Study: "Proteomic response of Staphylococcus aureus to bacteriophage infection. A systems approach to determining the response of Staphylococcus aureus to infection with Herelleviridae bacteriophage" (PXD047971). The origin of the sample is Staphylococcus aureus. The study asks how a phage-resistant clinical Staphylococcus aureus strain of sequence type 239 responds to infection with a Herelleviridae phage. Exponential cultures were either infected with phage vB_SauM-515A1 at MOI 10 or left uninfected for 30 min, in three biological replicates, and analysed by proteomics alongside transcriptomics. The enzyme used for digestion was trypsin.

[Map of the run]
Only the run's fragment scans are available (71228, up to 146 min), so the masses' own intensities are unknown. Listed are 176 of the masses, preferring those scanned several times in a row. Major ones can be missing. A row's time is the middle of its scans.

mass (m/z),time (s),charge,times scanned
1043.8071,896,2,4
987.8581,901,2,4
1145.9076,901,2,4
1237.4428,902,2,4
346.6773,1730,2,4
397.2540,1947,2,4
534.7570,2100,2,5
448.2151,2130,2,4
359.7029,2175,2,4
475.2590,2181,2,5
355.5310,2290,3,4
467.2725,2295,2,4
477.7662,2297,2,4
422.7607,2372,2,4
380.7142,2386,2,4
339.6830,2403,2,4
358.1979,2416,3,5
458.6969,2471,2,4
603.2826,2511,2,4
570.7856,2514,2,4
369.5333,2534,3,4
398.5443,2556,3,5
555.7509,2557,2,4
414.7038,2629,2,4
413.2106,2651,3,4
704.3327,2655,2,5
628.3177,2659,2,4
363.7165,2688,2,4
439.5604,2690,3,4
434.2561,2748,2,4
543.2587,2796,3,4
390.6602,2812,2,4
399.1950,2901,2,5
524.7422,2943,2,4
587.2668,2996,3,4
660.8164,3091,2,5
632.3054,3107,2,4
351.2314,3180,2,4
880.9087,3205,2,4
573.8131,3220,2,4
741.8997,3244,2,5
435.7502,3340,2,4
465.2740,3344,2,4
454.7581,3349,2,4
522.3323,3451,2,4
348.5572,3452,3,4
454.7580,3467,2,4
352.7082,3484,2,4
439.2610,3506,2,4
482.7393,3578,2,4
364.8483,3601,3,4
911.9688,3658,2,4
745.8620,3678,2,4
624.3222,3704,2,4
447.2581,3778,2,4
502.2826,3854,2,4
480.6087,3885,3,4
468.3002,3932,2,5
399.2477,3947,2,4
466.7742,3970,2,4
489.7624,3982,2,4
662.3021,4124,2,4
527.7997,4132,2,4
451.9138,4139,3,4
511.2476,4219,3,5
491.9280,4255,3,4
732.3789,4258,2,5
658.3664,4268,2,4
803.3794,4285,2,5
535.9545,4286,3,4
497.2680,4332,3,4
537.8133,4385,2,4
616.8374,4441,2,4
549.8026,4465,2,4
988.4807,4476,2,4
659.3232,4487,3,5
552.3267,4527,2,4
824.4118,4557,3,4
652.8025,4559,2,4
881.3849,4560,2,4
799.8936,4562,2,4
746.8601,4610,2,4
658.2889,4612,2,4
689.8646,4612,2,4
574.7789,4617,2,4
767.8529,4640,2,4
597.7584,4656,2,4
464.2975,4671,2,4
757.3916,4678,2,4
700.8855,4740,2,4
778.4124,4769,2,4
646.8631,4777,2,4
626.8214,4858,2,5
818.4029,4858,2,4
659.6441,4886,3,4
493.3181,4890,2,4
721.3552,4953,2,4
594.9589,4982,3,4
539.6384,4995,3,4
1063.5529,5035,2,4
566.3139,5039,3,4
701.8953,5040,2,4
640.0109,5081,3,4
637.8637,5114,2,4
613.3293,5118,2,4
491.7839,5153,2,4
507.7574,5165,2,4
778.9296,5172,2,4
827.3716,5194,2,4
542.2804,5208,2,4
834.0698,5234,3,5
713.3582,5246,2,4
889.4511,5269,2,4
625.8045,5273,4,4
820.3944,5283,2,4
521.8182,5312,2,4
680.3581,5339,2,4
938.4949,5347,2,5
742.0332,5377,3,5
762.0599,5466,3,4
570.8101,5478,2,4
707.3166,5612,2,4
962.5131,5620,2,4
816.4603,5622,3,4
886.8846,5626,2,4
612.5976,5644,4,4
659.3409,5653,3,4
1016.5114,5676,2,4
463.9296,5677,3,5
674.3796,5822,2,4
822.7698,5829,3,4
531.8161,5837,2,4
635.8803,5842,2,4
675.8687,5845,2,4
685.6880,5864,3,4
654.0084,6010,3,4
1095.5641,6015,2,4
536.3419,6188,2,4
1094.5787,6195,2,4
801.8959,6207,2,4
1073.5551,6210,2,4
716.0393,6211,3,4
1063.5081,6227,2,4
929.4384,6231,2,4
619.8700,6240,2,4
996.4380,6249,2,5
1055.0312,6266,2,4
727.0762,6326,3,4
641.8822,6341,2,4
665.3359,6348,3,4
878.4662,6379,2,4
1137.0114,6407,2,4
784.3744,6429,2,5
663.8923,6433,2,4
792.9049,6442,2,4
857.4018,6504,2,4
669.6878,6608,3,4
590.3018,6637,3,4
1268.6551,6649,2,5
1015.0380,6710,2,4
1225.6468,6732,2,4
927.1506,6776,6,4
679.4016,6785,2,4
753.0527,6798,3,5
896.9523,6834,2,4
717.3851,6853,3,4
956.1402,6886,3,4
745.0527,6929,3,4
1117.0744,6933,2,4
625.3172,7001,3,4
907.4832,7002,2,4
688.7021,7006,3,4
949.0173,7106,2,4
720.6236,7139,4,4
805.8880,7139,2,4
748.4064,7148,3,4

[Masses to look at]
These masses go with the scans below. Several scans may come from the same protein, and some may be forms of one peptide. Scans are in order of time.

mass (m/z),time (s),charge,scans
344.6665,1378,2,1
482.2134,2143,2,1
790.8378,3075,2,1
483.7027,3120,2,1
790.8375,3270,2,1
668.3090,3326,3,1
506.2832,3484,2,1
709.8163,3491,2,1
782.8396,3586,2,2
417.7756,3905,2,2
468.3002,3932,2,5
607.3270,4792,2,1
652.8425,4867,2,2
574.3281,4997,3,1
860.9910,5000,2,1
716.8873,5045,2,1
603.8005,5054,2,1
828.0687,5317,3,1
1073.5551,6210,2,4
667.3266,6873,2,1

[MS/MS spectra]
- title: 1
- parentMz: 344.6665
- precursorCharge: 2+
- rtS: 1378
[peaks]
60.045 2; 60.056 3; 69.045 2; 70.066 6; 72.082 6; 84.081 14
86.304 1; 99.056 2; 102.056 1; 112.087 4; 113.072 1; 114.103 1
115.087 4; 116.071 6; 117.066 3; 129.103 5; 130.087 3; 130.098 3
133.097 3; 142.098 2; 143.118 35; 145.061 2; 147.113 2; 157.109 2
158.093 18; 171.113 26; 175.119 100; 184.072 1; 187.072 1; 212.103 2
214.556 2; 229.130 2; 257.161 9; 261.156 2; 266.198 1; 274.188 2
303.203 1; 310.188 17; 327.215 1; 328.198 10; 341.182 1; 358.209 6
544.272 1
Candidate: GSGEPNK
Estimated confidence: 90%
Identified fragments: immonium K-NH3 84.081; y3 358.209; immonium P 70.066; y1-H2O 129.103; a2 117.066; y1-NH3 130.087; b2 145.061; y1 147.113; immonium S 60.045; y2 261.156; y3-NH3 341.182; b3-H2O 184.072; immonium E 102.056; y5 544.272

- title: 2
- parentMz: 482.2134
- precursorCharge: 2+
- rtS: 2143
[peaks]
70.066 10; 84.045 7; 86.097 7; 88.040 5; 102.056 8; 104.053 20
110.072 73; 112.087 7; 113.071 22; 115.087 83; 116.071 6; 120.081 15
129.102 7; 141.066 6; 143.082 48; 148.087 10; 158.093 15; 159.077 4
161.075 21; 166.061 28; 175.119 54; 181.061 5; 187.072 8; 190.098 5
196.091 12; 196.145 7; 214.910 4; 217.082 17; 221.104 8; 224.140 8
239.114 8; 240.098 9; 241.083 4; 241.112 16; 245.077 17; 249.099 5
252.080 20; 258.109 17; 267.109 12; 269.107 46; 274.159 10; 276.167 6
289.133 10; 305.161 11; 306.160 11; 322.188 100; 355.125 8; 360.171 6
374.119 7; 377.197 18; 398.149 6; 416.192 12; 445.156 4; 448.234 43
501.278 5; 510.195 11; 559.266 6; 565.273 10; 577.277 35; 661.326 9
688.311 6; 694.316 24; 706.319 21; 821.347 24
Candidate: AADEEAAMR
Estimated confidence: 99%
Identified fragments: a2 115.087; y1 175.119; b2 143.082; y4 448.234; y5 577.277; y7 821.347; y6 706.319; immonium M 104.053; y3 377.197; b3 258.109; y1-NH3 158.093; y2 306.160; y2-NH3 289.133; b3-H2O 240.098; immonium E 102.056; internal DEE 374.119; immonium R-NH3 112.087; immonium E-H2O 84.045; y6-H2O 688.311; y5-H2O 559.266; y3-NH3 360.171; immonium D 88.040; internal ADEE 445.156

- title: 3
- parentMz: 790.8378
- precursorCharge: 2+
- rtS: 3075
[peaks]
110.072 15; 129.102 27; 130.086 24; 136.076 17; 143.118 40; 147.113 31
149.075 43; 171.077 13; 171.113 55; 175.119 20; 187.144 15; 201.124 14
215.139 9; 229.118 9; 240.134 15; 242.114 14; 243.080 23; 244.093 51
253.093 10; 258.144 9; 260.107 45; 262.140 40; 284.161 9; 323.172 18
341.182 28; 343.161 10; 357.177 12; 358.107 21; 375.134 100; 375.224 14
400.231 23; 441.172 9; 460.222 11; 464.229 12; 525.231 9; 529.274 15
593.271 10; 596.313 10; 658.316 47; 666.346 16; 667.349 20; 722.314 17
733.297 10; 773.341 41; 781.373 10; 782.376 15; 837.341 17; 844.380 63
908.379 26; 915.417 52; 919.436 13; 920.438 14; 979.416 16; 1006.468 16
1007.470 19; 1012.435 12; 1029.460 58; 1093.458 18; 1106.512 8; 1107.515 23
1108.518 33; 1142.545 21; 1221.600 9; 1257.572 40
Candidate: MQDLNAADEEAAM(+15.99)R
Estimated confidence: 99%
Identified fragments: b3 375.134; y8-CH4SO 844.380; y10-CH4SO 1029.460; y9-CH4SO 915.417; y6-CH4SO 658.316; b2 260.107; y7-CH4SO 773.341; y12-CH4SO 1257.572; y8 908.379; y4-CH4SO 400.231; b2-NH3 243.080; b3-NH3 358.107; y11-CH4SO 1142.545; y1 175.119; y10 1093.458; y6 722.314; y7 837.341; y9 979.416; y5-CH4SO 529.274; internal QDL 357.177; y4 464.229; internal DLN 343.161; y5 593.271
Likely also present: VASTITSHDAGYLDK, charge 2, m/z 789.39; its peaks: y1 147.113; b2 171.113; b3 258.144; y2 262.140; y3 375.224; y6 666.346; y7 781.373; y10 1106.512

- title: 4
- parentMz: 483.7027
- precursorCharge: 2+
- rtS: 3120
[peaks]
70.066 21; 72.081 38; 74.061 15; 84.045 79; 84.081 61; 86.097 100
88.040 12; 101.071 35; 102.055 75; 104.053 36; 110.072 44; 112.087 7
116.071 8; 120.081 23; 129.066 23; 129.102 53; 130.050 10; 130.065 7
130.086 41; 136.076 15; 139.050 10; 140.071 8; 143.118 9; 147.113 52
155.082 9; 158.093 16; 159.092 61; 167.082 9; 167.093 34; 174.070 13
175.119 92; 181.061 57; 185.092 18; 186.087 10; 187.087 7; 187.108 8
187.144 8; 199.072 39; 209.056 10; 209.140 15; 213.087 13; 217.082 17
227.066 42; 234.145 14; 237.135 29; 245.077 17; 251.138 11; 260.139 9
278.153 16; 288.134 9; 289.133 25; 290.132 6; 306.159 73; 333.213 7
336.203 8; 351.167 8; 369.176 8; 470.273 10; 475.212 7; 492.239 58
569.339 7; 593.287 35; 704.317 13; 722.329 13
Candidate: EDETWMR
Estimated confidence: 99%
Identified fragments: y1 175.119; immonium E-H2O 84.045; a1 102.055; y2 306.159; immonium W 159.092; y3 492.239; b2-H2O 227.066; immonium M 104.053; y4 593.287; y2-NH3 289.133; b2 245.077; a2 217.082; y1-NH3 158.093; immonium T 74.061; y5 722.329; y5-H2O 704.317; immonium D 88.040; immonium R-NH3 112.087; y3-NH3 475.212

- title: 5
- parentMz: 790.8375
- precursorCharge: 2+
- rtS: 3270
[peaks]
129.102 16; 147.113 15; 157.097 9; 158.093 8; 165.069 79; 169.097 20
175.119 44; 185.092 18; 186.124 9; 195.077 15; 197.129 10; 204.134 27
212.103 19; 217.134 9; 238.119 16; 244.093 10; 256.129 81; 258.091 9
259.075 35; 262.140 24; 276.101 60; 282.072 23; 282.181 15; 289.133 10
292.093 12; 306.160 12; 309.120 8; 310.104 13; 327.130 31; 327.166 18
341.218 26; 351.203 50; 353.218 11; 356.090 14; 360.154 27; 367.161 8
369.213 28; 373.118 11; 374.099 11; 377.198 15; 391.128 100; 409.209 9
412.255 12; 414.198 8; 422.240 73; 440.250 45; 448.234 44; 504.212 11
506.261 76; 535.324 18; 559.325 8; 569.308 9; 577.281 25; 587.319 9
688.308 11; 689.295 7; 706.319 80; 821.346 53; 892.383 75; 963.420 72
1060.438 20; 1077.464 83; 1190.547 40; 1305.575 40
Compared with scan 2, the neutral mass is about 617.25 Da heavier. The peaks in common include scan 2's y1, y2, y3, y4, y5, y6 and y7.
Candidate: M(+15.99)QDLNAADEEAAMR
Estimated confidence: 99%
Identified fragments: b3 391.128; y10 1077.464; y6 706.319; y8 892.383; y9 963.420; b2 276.101; y7 821.346; y1 175.119; y4 448.234; y12 1305.575; y11 1190.547; b2-NH3 259.075; b3-CH4SO 327.130; y5 577.281; y10-NH3 1060.438; b2-CH4SO 212.103; y3 377.198; y2 306.160; y6-H2O 688.308; b4 504.212; b3-H2O 373.118; b3-NH3 374.099; internal QD 244.093; y2-NH3 289.133; b2-H2O 258.091; y1-NH3 158.093; internal DLNA 414.198; b6 689.295

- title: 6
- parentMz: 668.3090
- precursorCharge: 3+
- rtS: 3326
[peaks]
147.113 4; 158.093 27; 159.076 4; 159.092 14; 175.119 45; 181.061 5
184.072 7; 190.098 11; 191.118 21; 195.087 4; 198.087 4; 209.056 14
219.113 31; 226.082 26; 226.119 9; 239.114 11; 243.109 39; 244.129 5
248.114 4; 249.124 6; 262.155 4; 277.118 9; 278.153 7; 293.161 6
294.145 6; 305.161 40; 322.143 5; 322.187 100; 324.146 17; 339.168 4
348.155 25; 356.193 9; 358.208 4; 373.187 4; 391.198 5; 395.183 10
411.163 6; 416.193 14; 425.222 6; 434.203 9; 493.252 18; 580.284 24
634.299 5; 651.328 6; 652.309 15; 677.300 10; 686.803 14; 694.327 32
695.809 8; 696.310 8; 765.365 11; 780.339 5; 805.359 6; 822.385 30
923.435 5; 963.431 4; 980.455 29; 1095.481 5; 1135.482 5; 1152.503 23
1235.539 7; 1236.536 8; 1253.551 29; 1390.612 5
Candidate: none found

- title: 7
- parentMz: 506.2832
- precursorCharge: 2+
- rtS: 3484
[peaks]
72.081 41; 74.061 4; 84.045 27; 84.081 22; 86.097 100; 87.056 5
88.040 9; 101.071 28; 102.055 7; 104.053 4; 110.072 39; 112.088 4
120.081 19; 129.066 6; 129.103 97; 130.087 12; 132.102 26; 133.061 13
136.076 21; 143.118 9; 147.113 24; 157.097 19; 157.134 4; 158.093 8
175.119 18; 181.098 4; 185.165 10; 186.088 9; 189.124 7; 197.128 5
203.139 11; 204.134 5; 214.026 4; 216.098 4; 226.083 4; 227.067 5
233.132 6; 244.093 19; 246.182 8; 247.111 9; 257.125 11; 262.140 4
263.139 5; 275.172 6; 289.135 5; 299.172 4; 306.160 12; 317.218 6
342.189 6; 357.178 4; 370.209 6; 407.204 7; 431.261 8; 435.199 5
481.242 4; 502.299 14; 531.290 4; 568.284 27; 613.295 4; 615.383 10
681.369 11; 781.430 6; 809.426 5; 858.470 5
Candidate: NARPEIQAL
Estimated confidence: 75%
Identified fragments: immonium L/I 86.097; immonium Q 101.071; immonium E-H2O 84.045; b5 568.284; y1 132.102; b6 681.369; y2 203.139; b2 186.088; a2 158.093; immonium E 102.055; b3 342.189; a7 781.430; b7 809.426; a1 87.056; immonium R-NH3 112.088

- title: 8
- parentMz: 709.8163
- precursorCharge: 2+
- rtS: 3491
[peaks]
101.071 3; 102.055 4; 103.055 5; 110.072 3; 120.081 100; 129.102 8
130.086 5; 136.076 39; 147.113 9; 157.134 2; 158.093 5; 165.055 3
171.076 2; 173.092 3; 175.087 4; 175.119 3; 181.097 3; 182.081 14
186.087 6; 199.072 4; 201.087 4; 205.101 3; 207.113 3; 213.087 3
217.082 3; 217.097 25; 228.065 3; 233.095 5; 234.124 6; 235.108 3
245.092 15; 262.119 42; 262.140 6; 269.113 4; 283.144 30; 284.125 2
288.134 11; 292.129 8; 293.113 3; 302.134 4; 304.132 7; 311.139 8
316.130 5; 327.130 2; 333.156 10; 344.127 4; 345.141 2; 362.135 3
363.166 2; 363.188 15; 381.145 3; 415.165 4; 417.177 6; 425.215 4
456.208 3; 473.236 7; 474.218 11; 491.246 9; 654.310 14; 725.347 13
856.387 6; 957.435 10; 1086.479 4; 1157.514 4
Candidate: FNAETMAYQTDK
Estimated confidence: 99%
Identified fragments: immonium F 120.081; b2 262.119; immonium Y 136.076; y3 363.188; b2-NH3 245.092; y5 654.310; y6 725.347; y4-NH3 474.218; b3 333.156; y8 957.435; y1 147.113; y4 491.246; internal YQ 292.129; y1-H2O 129.102; internal TMA 304.132; y4-H2O 473.236; a2 234.124; y7 856.387; y2 262.140; internal NA 186.087; y1-NH3 130.086; b3-NH3 316.130; internal TM 233.095; internal NA-CO 158.093; internal AE 201.087; internal TD-H2O 199.072; internal AET 302.134; y9 1086.479; immonium E 102.055; internal ETM-H2O 344.127; internal AY 235.108; internal TD 217.082; internal ETM 362.135; internal AE-CO 173.092; internal AY-CO 207.113; immonium Q 101.071; internal TM-CO 205.101; internal QTD 345.141; internal QTD-H2O 327.130; internal AYQ 363.166; internal AET-H2O 284.125

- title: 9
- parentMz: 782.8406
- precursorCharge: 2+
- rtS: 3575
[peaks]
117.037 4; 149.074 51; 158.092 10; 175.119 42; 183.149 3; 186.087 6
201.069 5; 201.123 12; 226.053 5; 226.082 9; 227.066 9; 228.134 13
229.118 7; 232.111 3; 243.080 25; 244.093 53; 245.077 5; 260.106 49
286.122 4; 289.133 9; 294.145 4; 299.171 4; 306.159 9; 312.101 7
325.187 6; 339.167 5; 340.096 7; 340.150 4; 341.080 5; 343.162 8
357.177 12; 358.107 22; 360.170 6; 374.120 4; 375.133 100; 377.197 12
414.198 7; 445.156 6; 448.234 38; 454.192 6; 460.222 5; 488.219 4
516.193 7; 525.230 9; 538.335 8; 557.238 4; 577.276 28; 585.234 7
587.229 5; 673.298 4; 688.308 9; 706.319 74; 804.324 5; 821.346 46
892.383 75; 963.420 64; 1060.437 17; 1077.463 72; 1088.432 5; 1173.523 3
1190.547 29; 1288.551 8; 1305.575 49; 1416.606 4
Relative to scan 5, the neutral mass is about 15.99 Da lighter. Recurring here: scan 5's y5, y6, y7, y8, y9, y10, y11 and y12. Shifted by that mass: that scan's b2 to 260.106, b3 to 375.133, b4 to 488.219, b6 to 673.298.
Candidate: MQDLNAADEEAAMR
Estimated confidence: 99%
Identified fragments: b3 375.133; y8 892.383; y6 706.319; y10 1077.463; y9 963.420; internal QD 244.093; y12 1305.575; b2 260.106; y7 821.346; y1 175.119; y4 448.234; y11 1190.547; y5 577.276; b2-NH3 243.080; b3-NH3 358.107; y10-NH3 1060.437; internal LN 228.134; internal QDL 357.177; internal DL-CO 201.123; y3 377.197; y1-NH3 158.092; y2 306.159; internal DE-H2O 227.066; y2-NH3 289.133; y6-H2O 688.308; internal DLN 343.162; y12-NH3 1288.551; internal DLNA 414.198; internal DL 229.118; b5-NH3 585.234; y3-NH3 360.170; internal ADEE 445.156; internal NA 186.087; a4 460.222; internal DE 245.077; y7-NH3 804.324; y13-NH3 1416.606; internal DEE 374.120; internal LNA 299.171; b6 673.298; b4 488.219; a2 232.111; y11-NH3 1173.523

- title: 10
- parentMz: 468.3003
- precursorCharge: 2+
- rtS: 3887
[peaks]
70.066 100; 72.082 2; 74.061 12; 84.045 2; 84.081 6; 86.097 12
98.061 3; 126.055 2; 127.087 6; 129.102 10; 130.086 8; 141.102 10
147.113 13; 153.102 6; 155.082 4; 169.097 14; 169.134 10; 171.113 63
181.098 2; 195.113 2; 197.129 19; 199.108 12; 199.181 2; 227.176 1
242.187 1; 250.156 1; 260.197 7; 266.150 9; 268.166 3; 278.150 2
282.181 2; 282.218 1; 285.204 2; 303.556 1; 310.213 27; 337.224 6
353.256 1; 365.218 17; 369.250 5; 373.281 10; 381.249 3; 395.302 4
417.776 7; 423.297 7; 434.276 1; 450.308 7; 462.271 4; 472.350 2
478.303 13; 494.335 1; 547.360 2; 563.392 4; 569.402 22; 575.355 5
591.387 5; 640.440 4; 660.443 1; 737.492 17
Candidate: TPPAPVLLK
Estimated confidence: 99%
Identified fragments: immonium P 70.066; a2 171.113; internal PVL 310.213; y5 569.402; internal PV 197.129; internal PAPV 365.218; y7 737.492; internal PA 169.097; internal PAPVL 478.303; y1 147.113; b2 199.108; immonium L/I 86.097; a1 74.061; internal PA-CO 141.102; internal PV-CO 169.134; y3 373.281; y1-H2O 129.102; internal PPA 266.150; y1-NH3 130.086; y8^2+ 417.776; internal PVLL 423.297; y2 260.197; immonium K-NH3 84.081; internal PPAPVL 575.355; y7^2+ 369.250; internal PAPVLL 591.387; y6 640.440; internal PPAPV 462.271; a3 268.166; internal APVL 381.249; b3-H2O 278.150; b2-H2O 181.098; y4 472.350; y5^2+ 285.204; internal LL-CO 199.181; internal PP 195.113; immonium V 72.082; y2-H2O 242.187; internal LL 227.176

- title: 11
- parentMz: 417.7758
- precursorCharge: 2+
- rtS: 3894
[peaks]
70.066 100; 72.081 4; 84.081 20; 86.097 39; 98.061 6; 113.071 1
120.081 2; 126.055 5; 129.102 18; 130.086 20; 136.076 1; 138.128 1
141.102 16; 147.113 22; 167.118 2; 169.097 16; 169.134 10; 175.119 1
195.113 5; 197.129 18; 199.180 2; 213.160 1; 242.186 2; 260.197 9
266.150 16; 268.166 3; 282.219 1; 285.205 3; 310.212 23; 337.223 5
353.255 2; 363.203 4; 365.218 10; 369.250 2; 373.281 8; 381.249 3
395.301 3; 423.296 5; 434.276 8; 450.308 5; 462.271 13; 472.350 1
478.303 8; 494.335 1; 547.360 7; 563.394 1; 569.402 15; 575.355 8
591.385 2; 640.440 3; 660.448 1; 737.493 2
Compared with scan 10, this peptide measures about 101.05 Da lighter. Recurring here: scan 10's y2, y3, y4, y5, y5^2+, y6, y7 and y7^2+.
Candidate: PPAPVLLK
Estimated confidence: 99%
Identified fragments: immonium P 70.066; immonium L/I 86.097; internal PVL 310.212; y1 147.113; immonium K-NH3 84.081; y1-NH3 130.086; y1-H2O 129.102; internal PV 197.129; internal PA-CO 141.102; b3 266.150; internal PA 169.097; y5 569.402; b5 462.271; internal PAPV 365.218; internal PV-CO 169.134; y2 260.197; internal PAPVL 478.303; y3 373.281; a5 434.276; b6 575.355; a6 547.360; b2 195.113; internal PVLL 423.296; b4 363.203; immonium V 72.081; internal APV 268.166; y6 640.440; y5^2+ 285.205; internal APVL 381.249; y7 737.493; y7^2+ 369.250; y2-H2O 242.186; internal PAPVLL 591.385; a2 167.118; y4 472.350; internal VL 213.160

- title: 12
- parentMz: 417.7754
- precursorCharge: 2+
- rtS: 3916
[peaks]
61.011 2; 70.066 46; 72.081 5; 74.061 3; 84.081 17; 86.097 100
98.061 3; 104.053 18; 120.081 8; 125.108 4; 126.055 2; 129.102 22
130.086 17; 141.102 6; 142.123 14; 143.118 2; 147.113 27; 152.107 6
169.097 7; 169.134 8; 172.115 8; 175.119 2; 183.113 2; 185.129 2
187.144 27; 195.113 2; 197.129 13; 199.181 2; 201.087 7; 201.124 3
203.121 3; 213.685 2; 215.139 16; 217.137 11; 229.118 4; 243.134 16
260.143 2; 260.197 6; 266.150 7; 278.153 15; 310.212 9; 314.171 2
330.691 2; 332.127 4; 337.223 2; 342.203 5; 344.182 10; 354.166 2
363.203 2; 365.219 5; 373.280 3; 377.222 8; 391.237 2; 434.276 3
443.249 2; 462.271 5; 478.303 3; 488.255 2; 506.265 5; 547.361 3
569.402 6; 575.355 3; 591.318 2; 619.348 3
The same precursor as scan 11 and at about the same time. Recurring here: scan 11's b3, b4, b5, b6, y1, y2, y3 and y5.
Candidate: PPAPVLLK
Estimated confidence: 98%
Identified fragments: immonium L/I 86.097; immonium P 70.066; y1 147.113; y1-H2O 129.102; y1-NH3 130.086; immonium K-NH3 84.081; internal PV 197.129; internal PVL 310.212; internal PV-CO 169.134; b3 266.150; internal PA 169.097; internal PA-CO 141.102; y5 569.402; y2 260.197; immonium V 72.081; internal PAPV 365.219; b5 462.271; internal PAPVL 478.303; a6 547.361; b6 575.355; a5 434.276; y3 373.280; b4 363.203; b2 195.113

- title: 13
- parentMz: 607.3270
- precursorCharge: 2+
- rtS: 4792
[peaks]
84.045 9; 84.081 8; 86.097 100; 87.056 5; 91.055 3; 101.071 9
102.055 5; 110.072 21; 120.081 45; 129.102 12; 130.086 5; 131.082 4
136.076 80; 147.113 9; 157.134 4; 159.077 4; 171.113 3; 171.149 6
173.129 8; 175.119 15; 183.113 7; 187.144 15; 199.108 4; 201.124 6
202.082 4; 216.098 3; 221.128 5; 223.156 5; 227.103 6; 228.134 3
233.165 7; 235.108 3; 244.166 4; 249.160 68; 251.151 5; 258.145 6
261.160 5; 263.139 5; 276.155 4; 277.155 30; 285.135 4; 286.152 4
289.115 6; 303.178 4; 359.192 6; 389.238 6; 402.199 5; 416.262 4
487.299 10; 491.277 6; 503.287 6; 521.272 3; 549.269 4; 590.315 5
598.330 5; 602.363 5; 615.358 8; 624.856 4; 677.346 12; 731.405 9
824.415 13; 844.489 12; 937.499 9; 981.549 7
Candidate: IYLFSSNLEK
Estimated confidence: 99%
Identified fragments: immonium L/I 86.097; immonium Y 136.076; a2 249.160; immonium F 120.081; b2 277.155; y7 824.415; y1-H2O 129.102; y6 677.346; y1 147.113; y8 937.499; immonium E-H2O 84.045; immonium K-NH3 84.081; internal LF-CO 233.165; internal SSN 289.115; y4 503.287; y2-H2O 258.145; y3 389.238; y5 590.315; internal SSNL 402.199; y1-NH3 130.086; immonium E 102.055; immonium N 87.056; internal LF 261.160; y2 276.155; internal SN 202.082; internal FS 235.108; internal NL 228.134

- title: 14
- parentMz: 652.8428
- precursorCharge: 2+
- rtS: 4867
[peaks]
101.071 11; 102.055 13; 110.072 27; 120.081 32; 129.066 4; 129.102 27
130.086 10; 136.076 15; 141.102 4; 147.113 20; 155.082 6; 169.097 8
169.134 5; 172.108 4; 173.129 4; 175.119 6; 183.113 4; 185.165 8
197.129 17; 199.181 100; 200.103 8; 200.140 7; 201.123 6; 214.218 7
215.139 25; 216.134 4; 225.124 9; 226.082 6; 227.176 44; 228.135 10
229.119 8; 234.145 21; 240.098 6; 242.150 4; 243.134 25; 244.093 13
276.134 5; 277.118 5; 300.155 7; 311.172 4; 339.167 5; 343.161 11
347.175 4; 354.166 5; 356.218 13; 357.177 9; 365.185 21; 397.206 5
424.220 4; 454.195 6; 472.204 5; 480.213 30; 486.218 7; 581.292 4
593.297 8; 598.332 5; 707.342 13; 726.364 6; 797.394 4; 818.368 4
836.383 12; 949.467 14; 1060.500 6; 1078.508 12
Candidate: LLELENIDMSK
Estimated confidence: 99%
Identified fragments: a2 199.181; b2 227.176; y4 480.213; y1-H2O 129.102; internal LE-CO 215.139; internal LE 243.134; y2 234.145; y3 365.185; y1 147.113; y8 949.467; b3 356.218; internal EN 244.093; y6 707.342; immonium E 102.055; y7 836.383; y9 1078.508; internal NID 343.161; y1-NH3 130.086; internal NI 228.135; internal LEN 357.177; internal LE-H2O 225.124; y5 593.297; internal ID 229.119; internal NI-CO 200.140; internal ELEN 486.218; internal ID-CO 201.123; internal EN-H2O 226.082; y9-H2O 1060.500; internal LEN-H2O 339.167; internal ENID 472.204; y3-H2O 347.175; y7-H2O 818.368; y2-H2O 216.134

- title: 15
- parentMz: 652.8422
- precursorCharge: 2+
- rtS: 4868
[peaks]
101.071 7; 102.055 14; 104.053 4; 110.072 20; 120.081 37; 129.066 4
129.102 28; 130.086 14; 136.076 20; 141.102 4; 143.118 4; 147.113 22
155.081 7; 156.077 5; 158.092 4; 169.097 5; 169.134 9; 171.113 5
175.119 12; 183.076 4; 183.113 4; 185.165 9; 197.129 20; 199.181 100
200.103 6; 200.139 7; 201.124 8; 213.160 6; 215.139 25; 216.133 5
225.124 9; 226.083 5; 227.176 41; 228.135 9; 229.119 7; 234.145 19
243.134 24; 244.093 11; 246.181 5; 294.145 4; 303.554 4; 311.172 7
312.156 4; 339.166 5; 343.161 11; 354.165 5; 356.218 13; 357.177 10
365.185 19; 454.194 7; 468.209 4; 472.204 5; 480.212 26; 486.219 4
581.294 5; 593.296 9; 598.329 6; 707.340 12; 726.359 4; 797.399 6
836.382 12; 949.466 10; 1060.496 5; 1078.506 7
Same precursor as scan 14 and at about the same time. Shared peaks include that scan's y2, y3, y4, y5, y6, y7, y8 and y9.
Candidate: LLELENIDMSK
Estimated confidence: 99%
Identified fragments: a2 199.181; b2 227.176; y1-H2O 129.102; y4 480.212; internal LE-CO 215.139; internal LE 243.134; y1 147.113; y3 365.185; y2 234.145; y1-NH3 130.086; immonium E 102.055; b3 356.218; y6 707.340; y7 836.382; internal EN 244.093; internal NID 343.161; y8 949.466; internal LEN 357.177; internal LE-H2O 225.124; internal NI 228.135; y5 593.296; internal ID-CO 201.124; internal NI-CO 200.139; y9 1078.506; internal ID 229.119; y2-H2O 216.133; internal EN-H2O 226.083; y9-H2O 1060.496; internal LEN-H2O 339.166; internal ENID 472.204; immonium M 104.053; internal ELEN 486.219

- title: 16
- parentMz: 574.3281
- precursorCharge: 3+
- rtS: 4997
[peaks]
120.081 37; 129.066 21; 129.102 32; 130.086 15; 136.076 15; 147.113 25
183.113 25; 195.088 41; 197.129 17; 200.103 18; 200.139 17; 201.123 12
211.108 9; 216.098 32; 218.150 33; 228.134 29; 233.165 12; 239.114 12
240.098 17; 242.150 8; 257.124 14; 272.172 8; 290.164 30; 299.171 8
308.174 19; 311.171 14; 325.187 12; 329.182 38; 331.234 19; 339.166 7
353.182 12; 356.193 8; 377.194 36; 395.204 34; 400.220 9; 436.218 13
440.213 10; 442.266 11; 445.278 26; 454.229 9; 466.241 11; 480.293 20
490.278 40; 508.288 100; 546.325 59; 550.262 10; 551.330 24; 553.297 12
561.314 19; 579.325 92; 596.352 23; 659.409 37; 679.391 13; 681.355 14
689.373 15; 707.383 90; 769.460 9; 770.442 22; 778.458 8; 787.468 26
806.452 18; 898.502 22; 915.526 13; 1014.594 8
Candidate: HGLSLAQVQQITNLAK
Estimated confidence: 99%
Identified fragments: b5 508.288; b6 579.325; b7 707.383; y5 546.325; b2 195.088; b5-H2O 490.278; internal ITN 329.182; y6 659.409; b4-H2O 377.194; b4 395.204; y2 218.150; y1-H2O 129.102; internal TN 216.098; b6^2+ 290.164; internal QV 228.134; y4 445.278; y7 787.468; y1 147.113; a6 551.330; y7-NH3 770.442; y8-NH3 898.502; a5 480.293; b3 308.174; b6-H2O 561.314; y3 331.234; b8 806.452; internal AQ 200.103; y2-H2O 200.139; y1-NH3 130.086; b7-H2O 689.373; internal ITN-H2O 311.171; internal QQ 257.124; y8 915.526; a7 679.391; y2-NH3 201.123; internal ITNL 442.266; internal SLAQ 400.220; y7-H2O 769.460; internal QI 242.150; internal AQV 299.171; y9 1014.594; internal QVQ 356.193; a8 778.458

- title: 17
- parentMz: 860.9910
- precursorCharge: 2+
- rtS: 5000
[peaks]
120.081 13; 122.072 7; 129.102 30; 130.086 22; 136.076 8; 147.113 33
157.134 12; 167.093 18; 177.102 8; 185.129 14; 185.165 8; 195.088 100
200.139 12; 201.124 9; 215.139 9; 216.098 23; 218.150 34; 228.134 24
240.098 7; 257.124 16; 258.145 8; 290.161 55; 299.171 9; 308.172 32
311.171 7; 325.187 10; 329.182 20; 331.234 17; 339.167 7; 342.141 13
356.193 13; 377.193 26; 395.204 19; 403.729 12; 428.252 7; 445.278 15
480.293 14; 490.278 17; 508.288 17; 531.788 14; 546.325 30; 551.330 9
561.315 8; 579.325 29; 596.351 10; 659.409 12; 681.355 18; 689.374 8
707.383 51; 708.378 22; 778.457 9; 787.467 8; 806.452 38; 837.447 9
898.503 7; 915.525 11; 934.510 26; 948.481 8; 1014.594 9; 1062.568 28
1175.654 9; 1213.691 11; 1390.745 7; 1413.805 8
The same neutral mass as scan 16, at another charge and at about the same time. Recurring here: that scan's y2, y3, y4, y5, y6, y7, y8 and y9.
Candidate: HGLSLAQVQQITNLAK
Estimated confidence: 99%
Identified fragments: b2 195.088; b3-H2O 290.161; b7 707.383; b8 806.452; y2 218.150; y1 147.113; b3 308.172; y5 546.325; y1-H2O 129.102; b6 579.325; b10 1062.568; b4-H2O 377.193; b9 934.510; internal QV 228.134; internal TN 216.098; y1-NH3 130.086; internal ITN 329.182; b4 395.204; a2 167.093; b5 508.288; b5-H2O 490.278; y3 331.234; internal QQ 257.124; y4 445.278; b10^2+ 531.788; internal LA 185.129; a5 480.293; internal QVQ 356.193; b8^2+ 403.729; internal LA-CO 157.134; y6 659.409; y2-H2O 200.139; y8 915.525; y11 1213.691; internal IT 215.139; y2-NH3 201.124; a8 778.457; a6 551.330; y9 1014.594; b11 1175.654; internal AQV 299.171; b6-H2O 561.315; internal GLS 258.145; y7 787.467; y13 1413.805; b7-H2O 689.374; internal ITN-H2O 311.171; y8-NH3 898.503; b13 1390.745; y4-NH3 428.252

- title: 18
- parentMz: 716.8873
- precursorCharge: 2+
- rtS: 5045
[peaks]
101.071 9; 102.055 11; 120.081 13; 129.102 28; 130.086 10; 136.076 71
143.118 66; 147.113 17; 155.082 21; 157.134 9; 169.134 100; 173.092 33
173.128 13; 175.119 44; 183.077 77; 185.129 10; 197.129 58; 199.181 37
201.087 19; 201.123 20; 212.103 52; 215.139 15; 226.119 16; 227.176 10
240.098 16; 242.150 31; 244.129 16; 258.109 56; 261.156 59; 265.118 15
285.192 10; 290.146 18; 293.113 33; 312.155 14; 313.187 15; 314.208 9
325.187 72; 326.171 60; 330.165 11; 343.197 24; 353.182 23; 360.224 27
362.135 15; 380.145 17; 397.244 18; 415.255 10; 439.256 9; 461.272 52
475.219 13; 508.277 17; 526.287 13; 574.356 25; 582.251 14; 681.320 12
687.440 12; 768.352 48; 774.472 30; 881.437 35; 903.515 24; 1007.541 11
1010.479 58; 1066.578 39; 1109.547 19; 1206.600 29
Candidate: IIPVEISVYEDR
Estimated confidence: 99%
Identified fragments: immonium Y 136.076; internal PVE 326.171; y8 1010.479; y6 768.352; y1 175.119; a2 199.181; y7 881.437; y10 1206.600; y9 1109.547; y2 290.146; y4 582.251; internal EIS-H2O 312.155; internal PVEIS 526.287; y5 681.320; immonium E 102.055; internal EIS 330.165; b2 227.176; internal IPVE 439.256

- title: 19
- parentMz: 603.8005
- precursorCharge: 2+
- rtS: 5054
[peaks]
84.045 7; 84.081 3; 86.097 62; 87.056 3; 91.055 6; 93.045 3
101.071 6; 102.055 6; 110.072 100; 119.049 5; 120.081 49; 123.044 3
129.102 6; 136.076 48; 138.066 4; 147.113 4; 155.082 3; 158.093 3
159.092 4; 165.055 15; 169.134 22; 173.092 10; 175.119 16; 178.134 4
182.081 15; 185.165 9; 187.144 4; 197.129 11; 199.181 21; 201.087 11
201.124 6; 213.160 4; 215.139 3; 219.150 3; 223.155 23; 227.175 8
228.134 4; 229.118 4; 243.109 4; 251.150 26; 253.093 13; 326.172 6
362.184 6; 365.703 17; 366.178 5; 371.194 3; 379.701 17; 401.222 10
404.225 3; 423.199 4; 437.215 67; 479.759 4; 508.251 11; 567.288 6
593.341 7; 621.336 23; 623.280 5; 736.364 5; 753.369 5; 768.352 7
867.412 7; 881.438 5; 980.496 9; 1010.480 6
Candidate: PVEISVYEDR
Estimated confidence: 35%
Identified fragments: immonium L/I 86.097; immonium Y 136.076; a2 169.134; y1 175.119; b2 197.129; y6 768.352; immonium E-H2O 84.045; b3 326.172; y8 1010.480; immonium E 102.055; y7 881.438; y1-NH3 158.093

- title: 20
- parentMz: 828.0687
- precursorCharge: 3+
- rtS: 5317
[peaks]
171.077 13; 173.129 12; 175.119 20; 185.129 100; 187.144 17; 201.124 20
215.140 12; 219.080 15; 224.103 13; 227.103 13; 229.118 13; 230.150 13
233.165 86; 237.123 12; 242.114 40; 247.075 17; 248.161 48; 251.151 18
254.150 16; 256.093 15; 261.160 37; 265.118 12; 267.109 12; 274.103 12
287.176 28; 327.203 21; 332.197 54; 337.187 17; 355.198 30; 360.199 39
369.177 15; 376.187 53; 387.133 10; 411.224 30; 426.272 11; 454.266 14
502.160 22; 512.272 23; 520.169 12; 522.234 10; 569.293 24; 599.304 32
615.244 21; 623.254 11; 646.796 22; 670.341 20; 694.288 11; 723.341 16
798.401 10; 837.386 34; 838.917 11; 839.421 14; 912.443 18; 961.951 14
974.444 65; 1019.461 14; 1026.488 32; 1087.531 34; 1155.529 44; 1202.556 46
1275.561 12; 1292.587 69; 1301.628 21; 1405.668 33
Candidate: AIFLDMDGTILHENNQASTYTK
Estimated confidence: 99%
Identified fragments: b2 185.129; y11 1292.587; b3 332.197; internal FLD 376.187; y2 248.161; y10 1155.529; y12 1405.668; y9 1026.488; y5 599.304; y3 411.224; y4 512.272; y11^2+ 646.796; y6 670.341; y8 912.443; internal DGT-H2O 256.093; y17^2+ 961.951; y18^2+ 1019.461; y15^2+ isotope 839.421; y2-H2O 230.150; internal DGT 274.103; y11-NH3 1275.561; y15^2+ 838.917; y7 798.401

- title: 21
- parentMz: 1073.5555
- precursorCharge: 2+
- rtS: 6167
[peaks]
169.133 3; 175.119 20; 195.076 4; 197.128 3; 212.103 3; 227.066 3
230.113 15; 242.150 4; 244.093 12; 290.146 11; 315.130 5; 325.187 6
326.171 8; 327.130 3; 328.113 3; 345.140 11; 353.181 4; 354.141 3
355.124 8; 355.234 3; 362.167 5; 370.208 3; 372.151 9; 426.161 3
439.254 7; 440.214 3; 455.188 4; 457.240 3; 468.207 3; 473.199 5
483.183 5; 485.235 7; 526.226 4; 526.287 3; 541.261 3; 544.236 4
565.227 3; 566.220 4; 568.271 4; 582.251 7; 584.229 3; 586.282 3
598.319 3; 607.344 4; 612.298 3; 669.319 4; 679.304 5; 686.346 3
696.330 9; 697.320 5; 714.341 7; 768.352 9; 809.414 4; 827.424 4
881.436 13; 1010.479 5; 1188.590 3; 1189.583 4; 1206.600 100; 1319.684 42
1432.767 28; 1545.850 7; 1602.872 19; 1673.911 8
Compared with scan 18, the neutral mass is about 713.34 Da heavier. The peaks in common include scan 18's y1, y2, y4, y6, y7, y8 and y10.
Candidate: TQDQAGLIIPVEISVYEDR
Estimated confidence: 99%
Identified fragments: y10 1206.600; y11 1319.684; y12 1432.767; y1 175.119; y14 1602.872; b2 230.113; y7 881.436; internal QD 244.093; b3 345.140; y2 290.146; internal QDQ 372.151; y6 768.352; b7-H2O 696.330; internal PVE 326.171; y15 1673.911; y4 582.251; b7 714.341; internal IPVE 439.254; y13 1545.850; b4 473.199; internal DQA 315.130; y8 1010.479; b7-NH3 697.320; b5 544.236; b8-H2O 809.414; internal AGL 242.150; b4-H2O 455.188; y10-NH3 1189.583; b8 827.424; b5-H2O 526.226; b2-H2O 212.103; y10-H2O 1188.590; b3-H2O 327.130; internal PV 197.128; internal AGLI 355.234; internal PVEIS 526.287; a7 686.346; internal QAGL 370.208; b6-NH3 584.229; b3-NH3 328.113; y4-NH3 565.227; internal PV-CO 169.133

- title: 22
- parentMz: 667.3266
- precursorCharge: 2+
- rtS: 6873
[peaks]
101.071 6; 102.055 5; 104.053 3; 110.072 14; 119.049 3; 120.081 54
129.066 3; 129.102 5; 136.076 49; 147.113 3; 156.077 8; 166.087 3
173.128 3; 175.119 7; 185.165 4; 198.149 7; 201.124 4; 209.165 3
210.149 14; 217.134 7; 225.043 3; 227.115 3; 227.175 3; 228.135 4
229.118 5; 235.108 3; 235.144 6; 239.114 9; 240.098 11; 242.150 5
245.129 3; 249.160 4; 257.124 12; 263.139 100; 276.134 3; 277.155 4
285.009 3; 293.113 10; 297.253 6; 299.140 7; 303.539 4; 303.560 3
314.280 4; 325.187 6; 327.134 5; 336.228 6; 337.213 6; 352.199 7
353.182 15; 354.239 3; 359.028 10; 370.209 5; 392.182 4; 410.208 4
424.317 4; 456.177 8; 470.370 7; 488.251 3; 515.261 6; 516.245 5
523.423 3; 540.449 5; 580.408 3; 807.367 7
Candidate: QQIYYEVFPF
Estimated confidence: 99%
Identified fragments: y2 263.139; immonium F 120.081; immonium Y 136.076; b3-NH3 353.182; b2 257.124; b2-NH3 240.098; internal YE 293.113; b2-H2O 239.114; internal YYE 456.177; b3-H2O 352.199; internal YY-CO 299.140; b6-H2O 807.367; b4-H2O 515.261; a1 101.071; b4-NH3 516.245; b3 370.209; internal QI 242.150; internal EV 229.118; internal YY 327.134; immonium E 102.055; internal EV-CO 201.124; internal YEV 392.182; internal IY-CO 249.160; y3 410.208; internal IY 277.155; y1 166.087; y2-H2O 245.129

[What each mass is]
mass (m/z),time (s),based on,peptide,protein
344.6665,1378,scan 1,GSGEPNK,rplK
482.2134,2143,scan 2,AADEEAAMR,rplK
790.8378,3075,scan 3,MQDLNAADEEAAM(+15.99)R,rplK
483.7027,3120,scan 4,EDETWMR,Cof-type HAD-IIB family hydrolase (A0A0H3JWK0)
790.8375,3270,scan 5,M(+15.99)QDLNAADEEAAMR,rplK
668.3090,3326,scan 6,unlabelled,-
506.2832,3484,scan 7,NARPEIQAL (uncertain),"Cof-type HAD-IIB family hydrolase (A0A0H3JWK0), if the peptide is right"
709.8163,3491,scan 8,FNAETMAYQTDK,Cof-type HAD-IIB family hydrolase (A0A0H3JWK0)
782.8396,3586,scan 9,MQDLNAADEEAAMR,rplK
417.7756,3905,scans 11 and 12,PPAPVLLK,rplK
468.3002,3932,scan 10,TPPAPVLLK,rplK
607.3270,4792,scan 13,IYLFSSNLEK,Cof-type HAD-IIB family hydrolase (A0A0H3JWK0)
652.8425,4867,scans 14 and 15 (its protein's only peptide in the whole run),LLELENIDMSK,Methylated-DNA--protein-cysteine methyltransferase (A0A6G4IS29) (rests on one peptide)
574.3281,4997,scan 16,HGLSLAQVQQITNLAK,Cof-type HAD-IIB family hydrolase (A0A0H3JWK0)
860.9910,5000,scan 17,HGLSLAQVQQITNLAK,Cof-type HAD-IIB family hydrolase (A0A0H3JWK0)
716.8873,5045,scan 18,IIPVEISVYEDR,rplK
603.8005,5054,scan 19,PVEISVYEDR (only a guess),"rplK, if the peptide is right"
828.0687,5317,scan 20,AIFLDMDGTILHENNQASTYTK,Cof-type HAD-IIB family hydrolase (A0A0H3JWK0)
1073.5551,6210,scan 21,TQDQAGLIIPVEISVYEDR,rplK
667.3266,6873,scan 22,QQIYYEVFPF,Cof-type HAD-IIB family hydrolase (A0A0H3JWK0)

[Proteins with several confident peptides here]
- Scans 1, 2, 3, 5, 9, 10, 11, 12, 18 and 21: 7 peptides of Large ribosomal subunit protein uL11 (rplK, P0A0F1). These scans cover residues 46-64, 72-80, 88-94 and 113-126 of its 140 residues. Scan 19 may belong here too.
- Scans 4, 8, 13, 16, 17, 20 and 22: 6 peptides of Cof-type HAD-IIB family hydrolase (SAV2152, A0A0H3JWK0). These scans cover residues 6-27, 82-97, 99-108, 117-123, 165-174 and 199-210 of its 285 residues. Scan 7 may belong here too.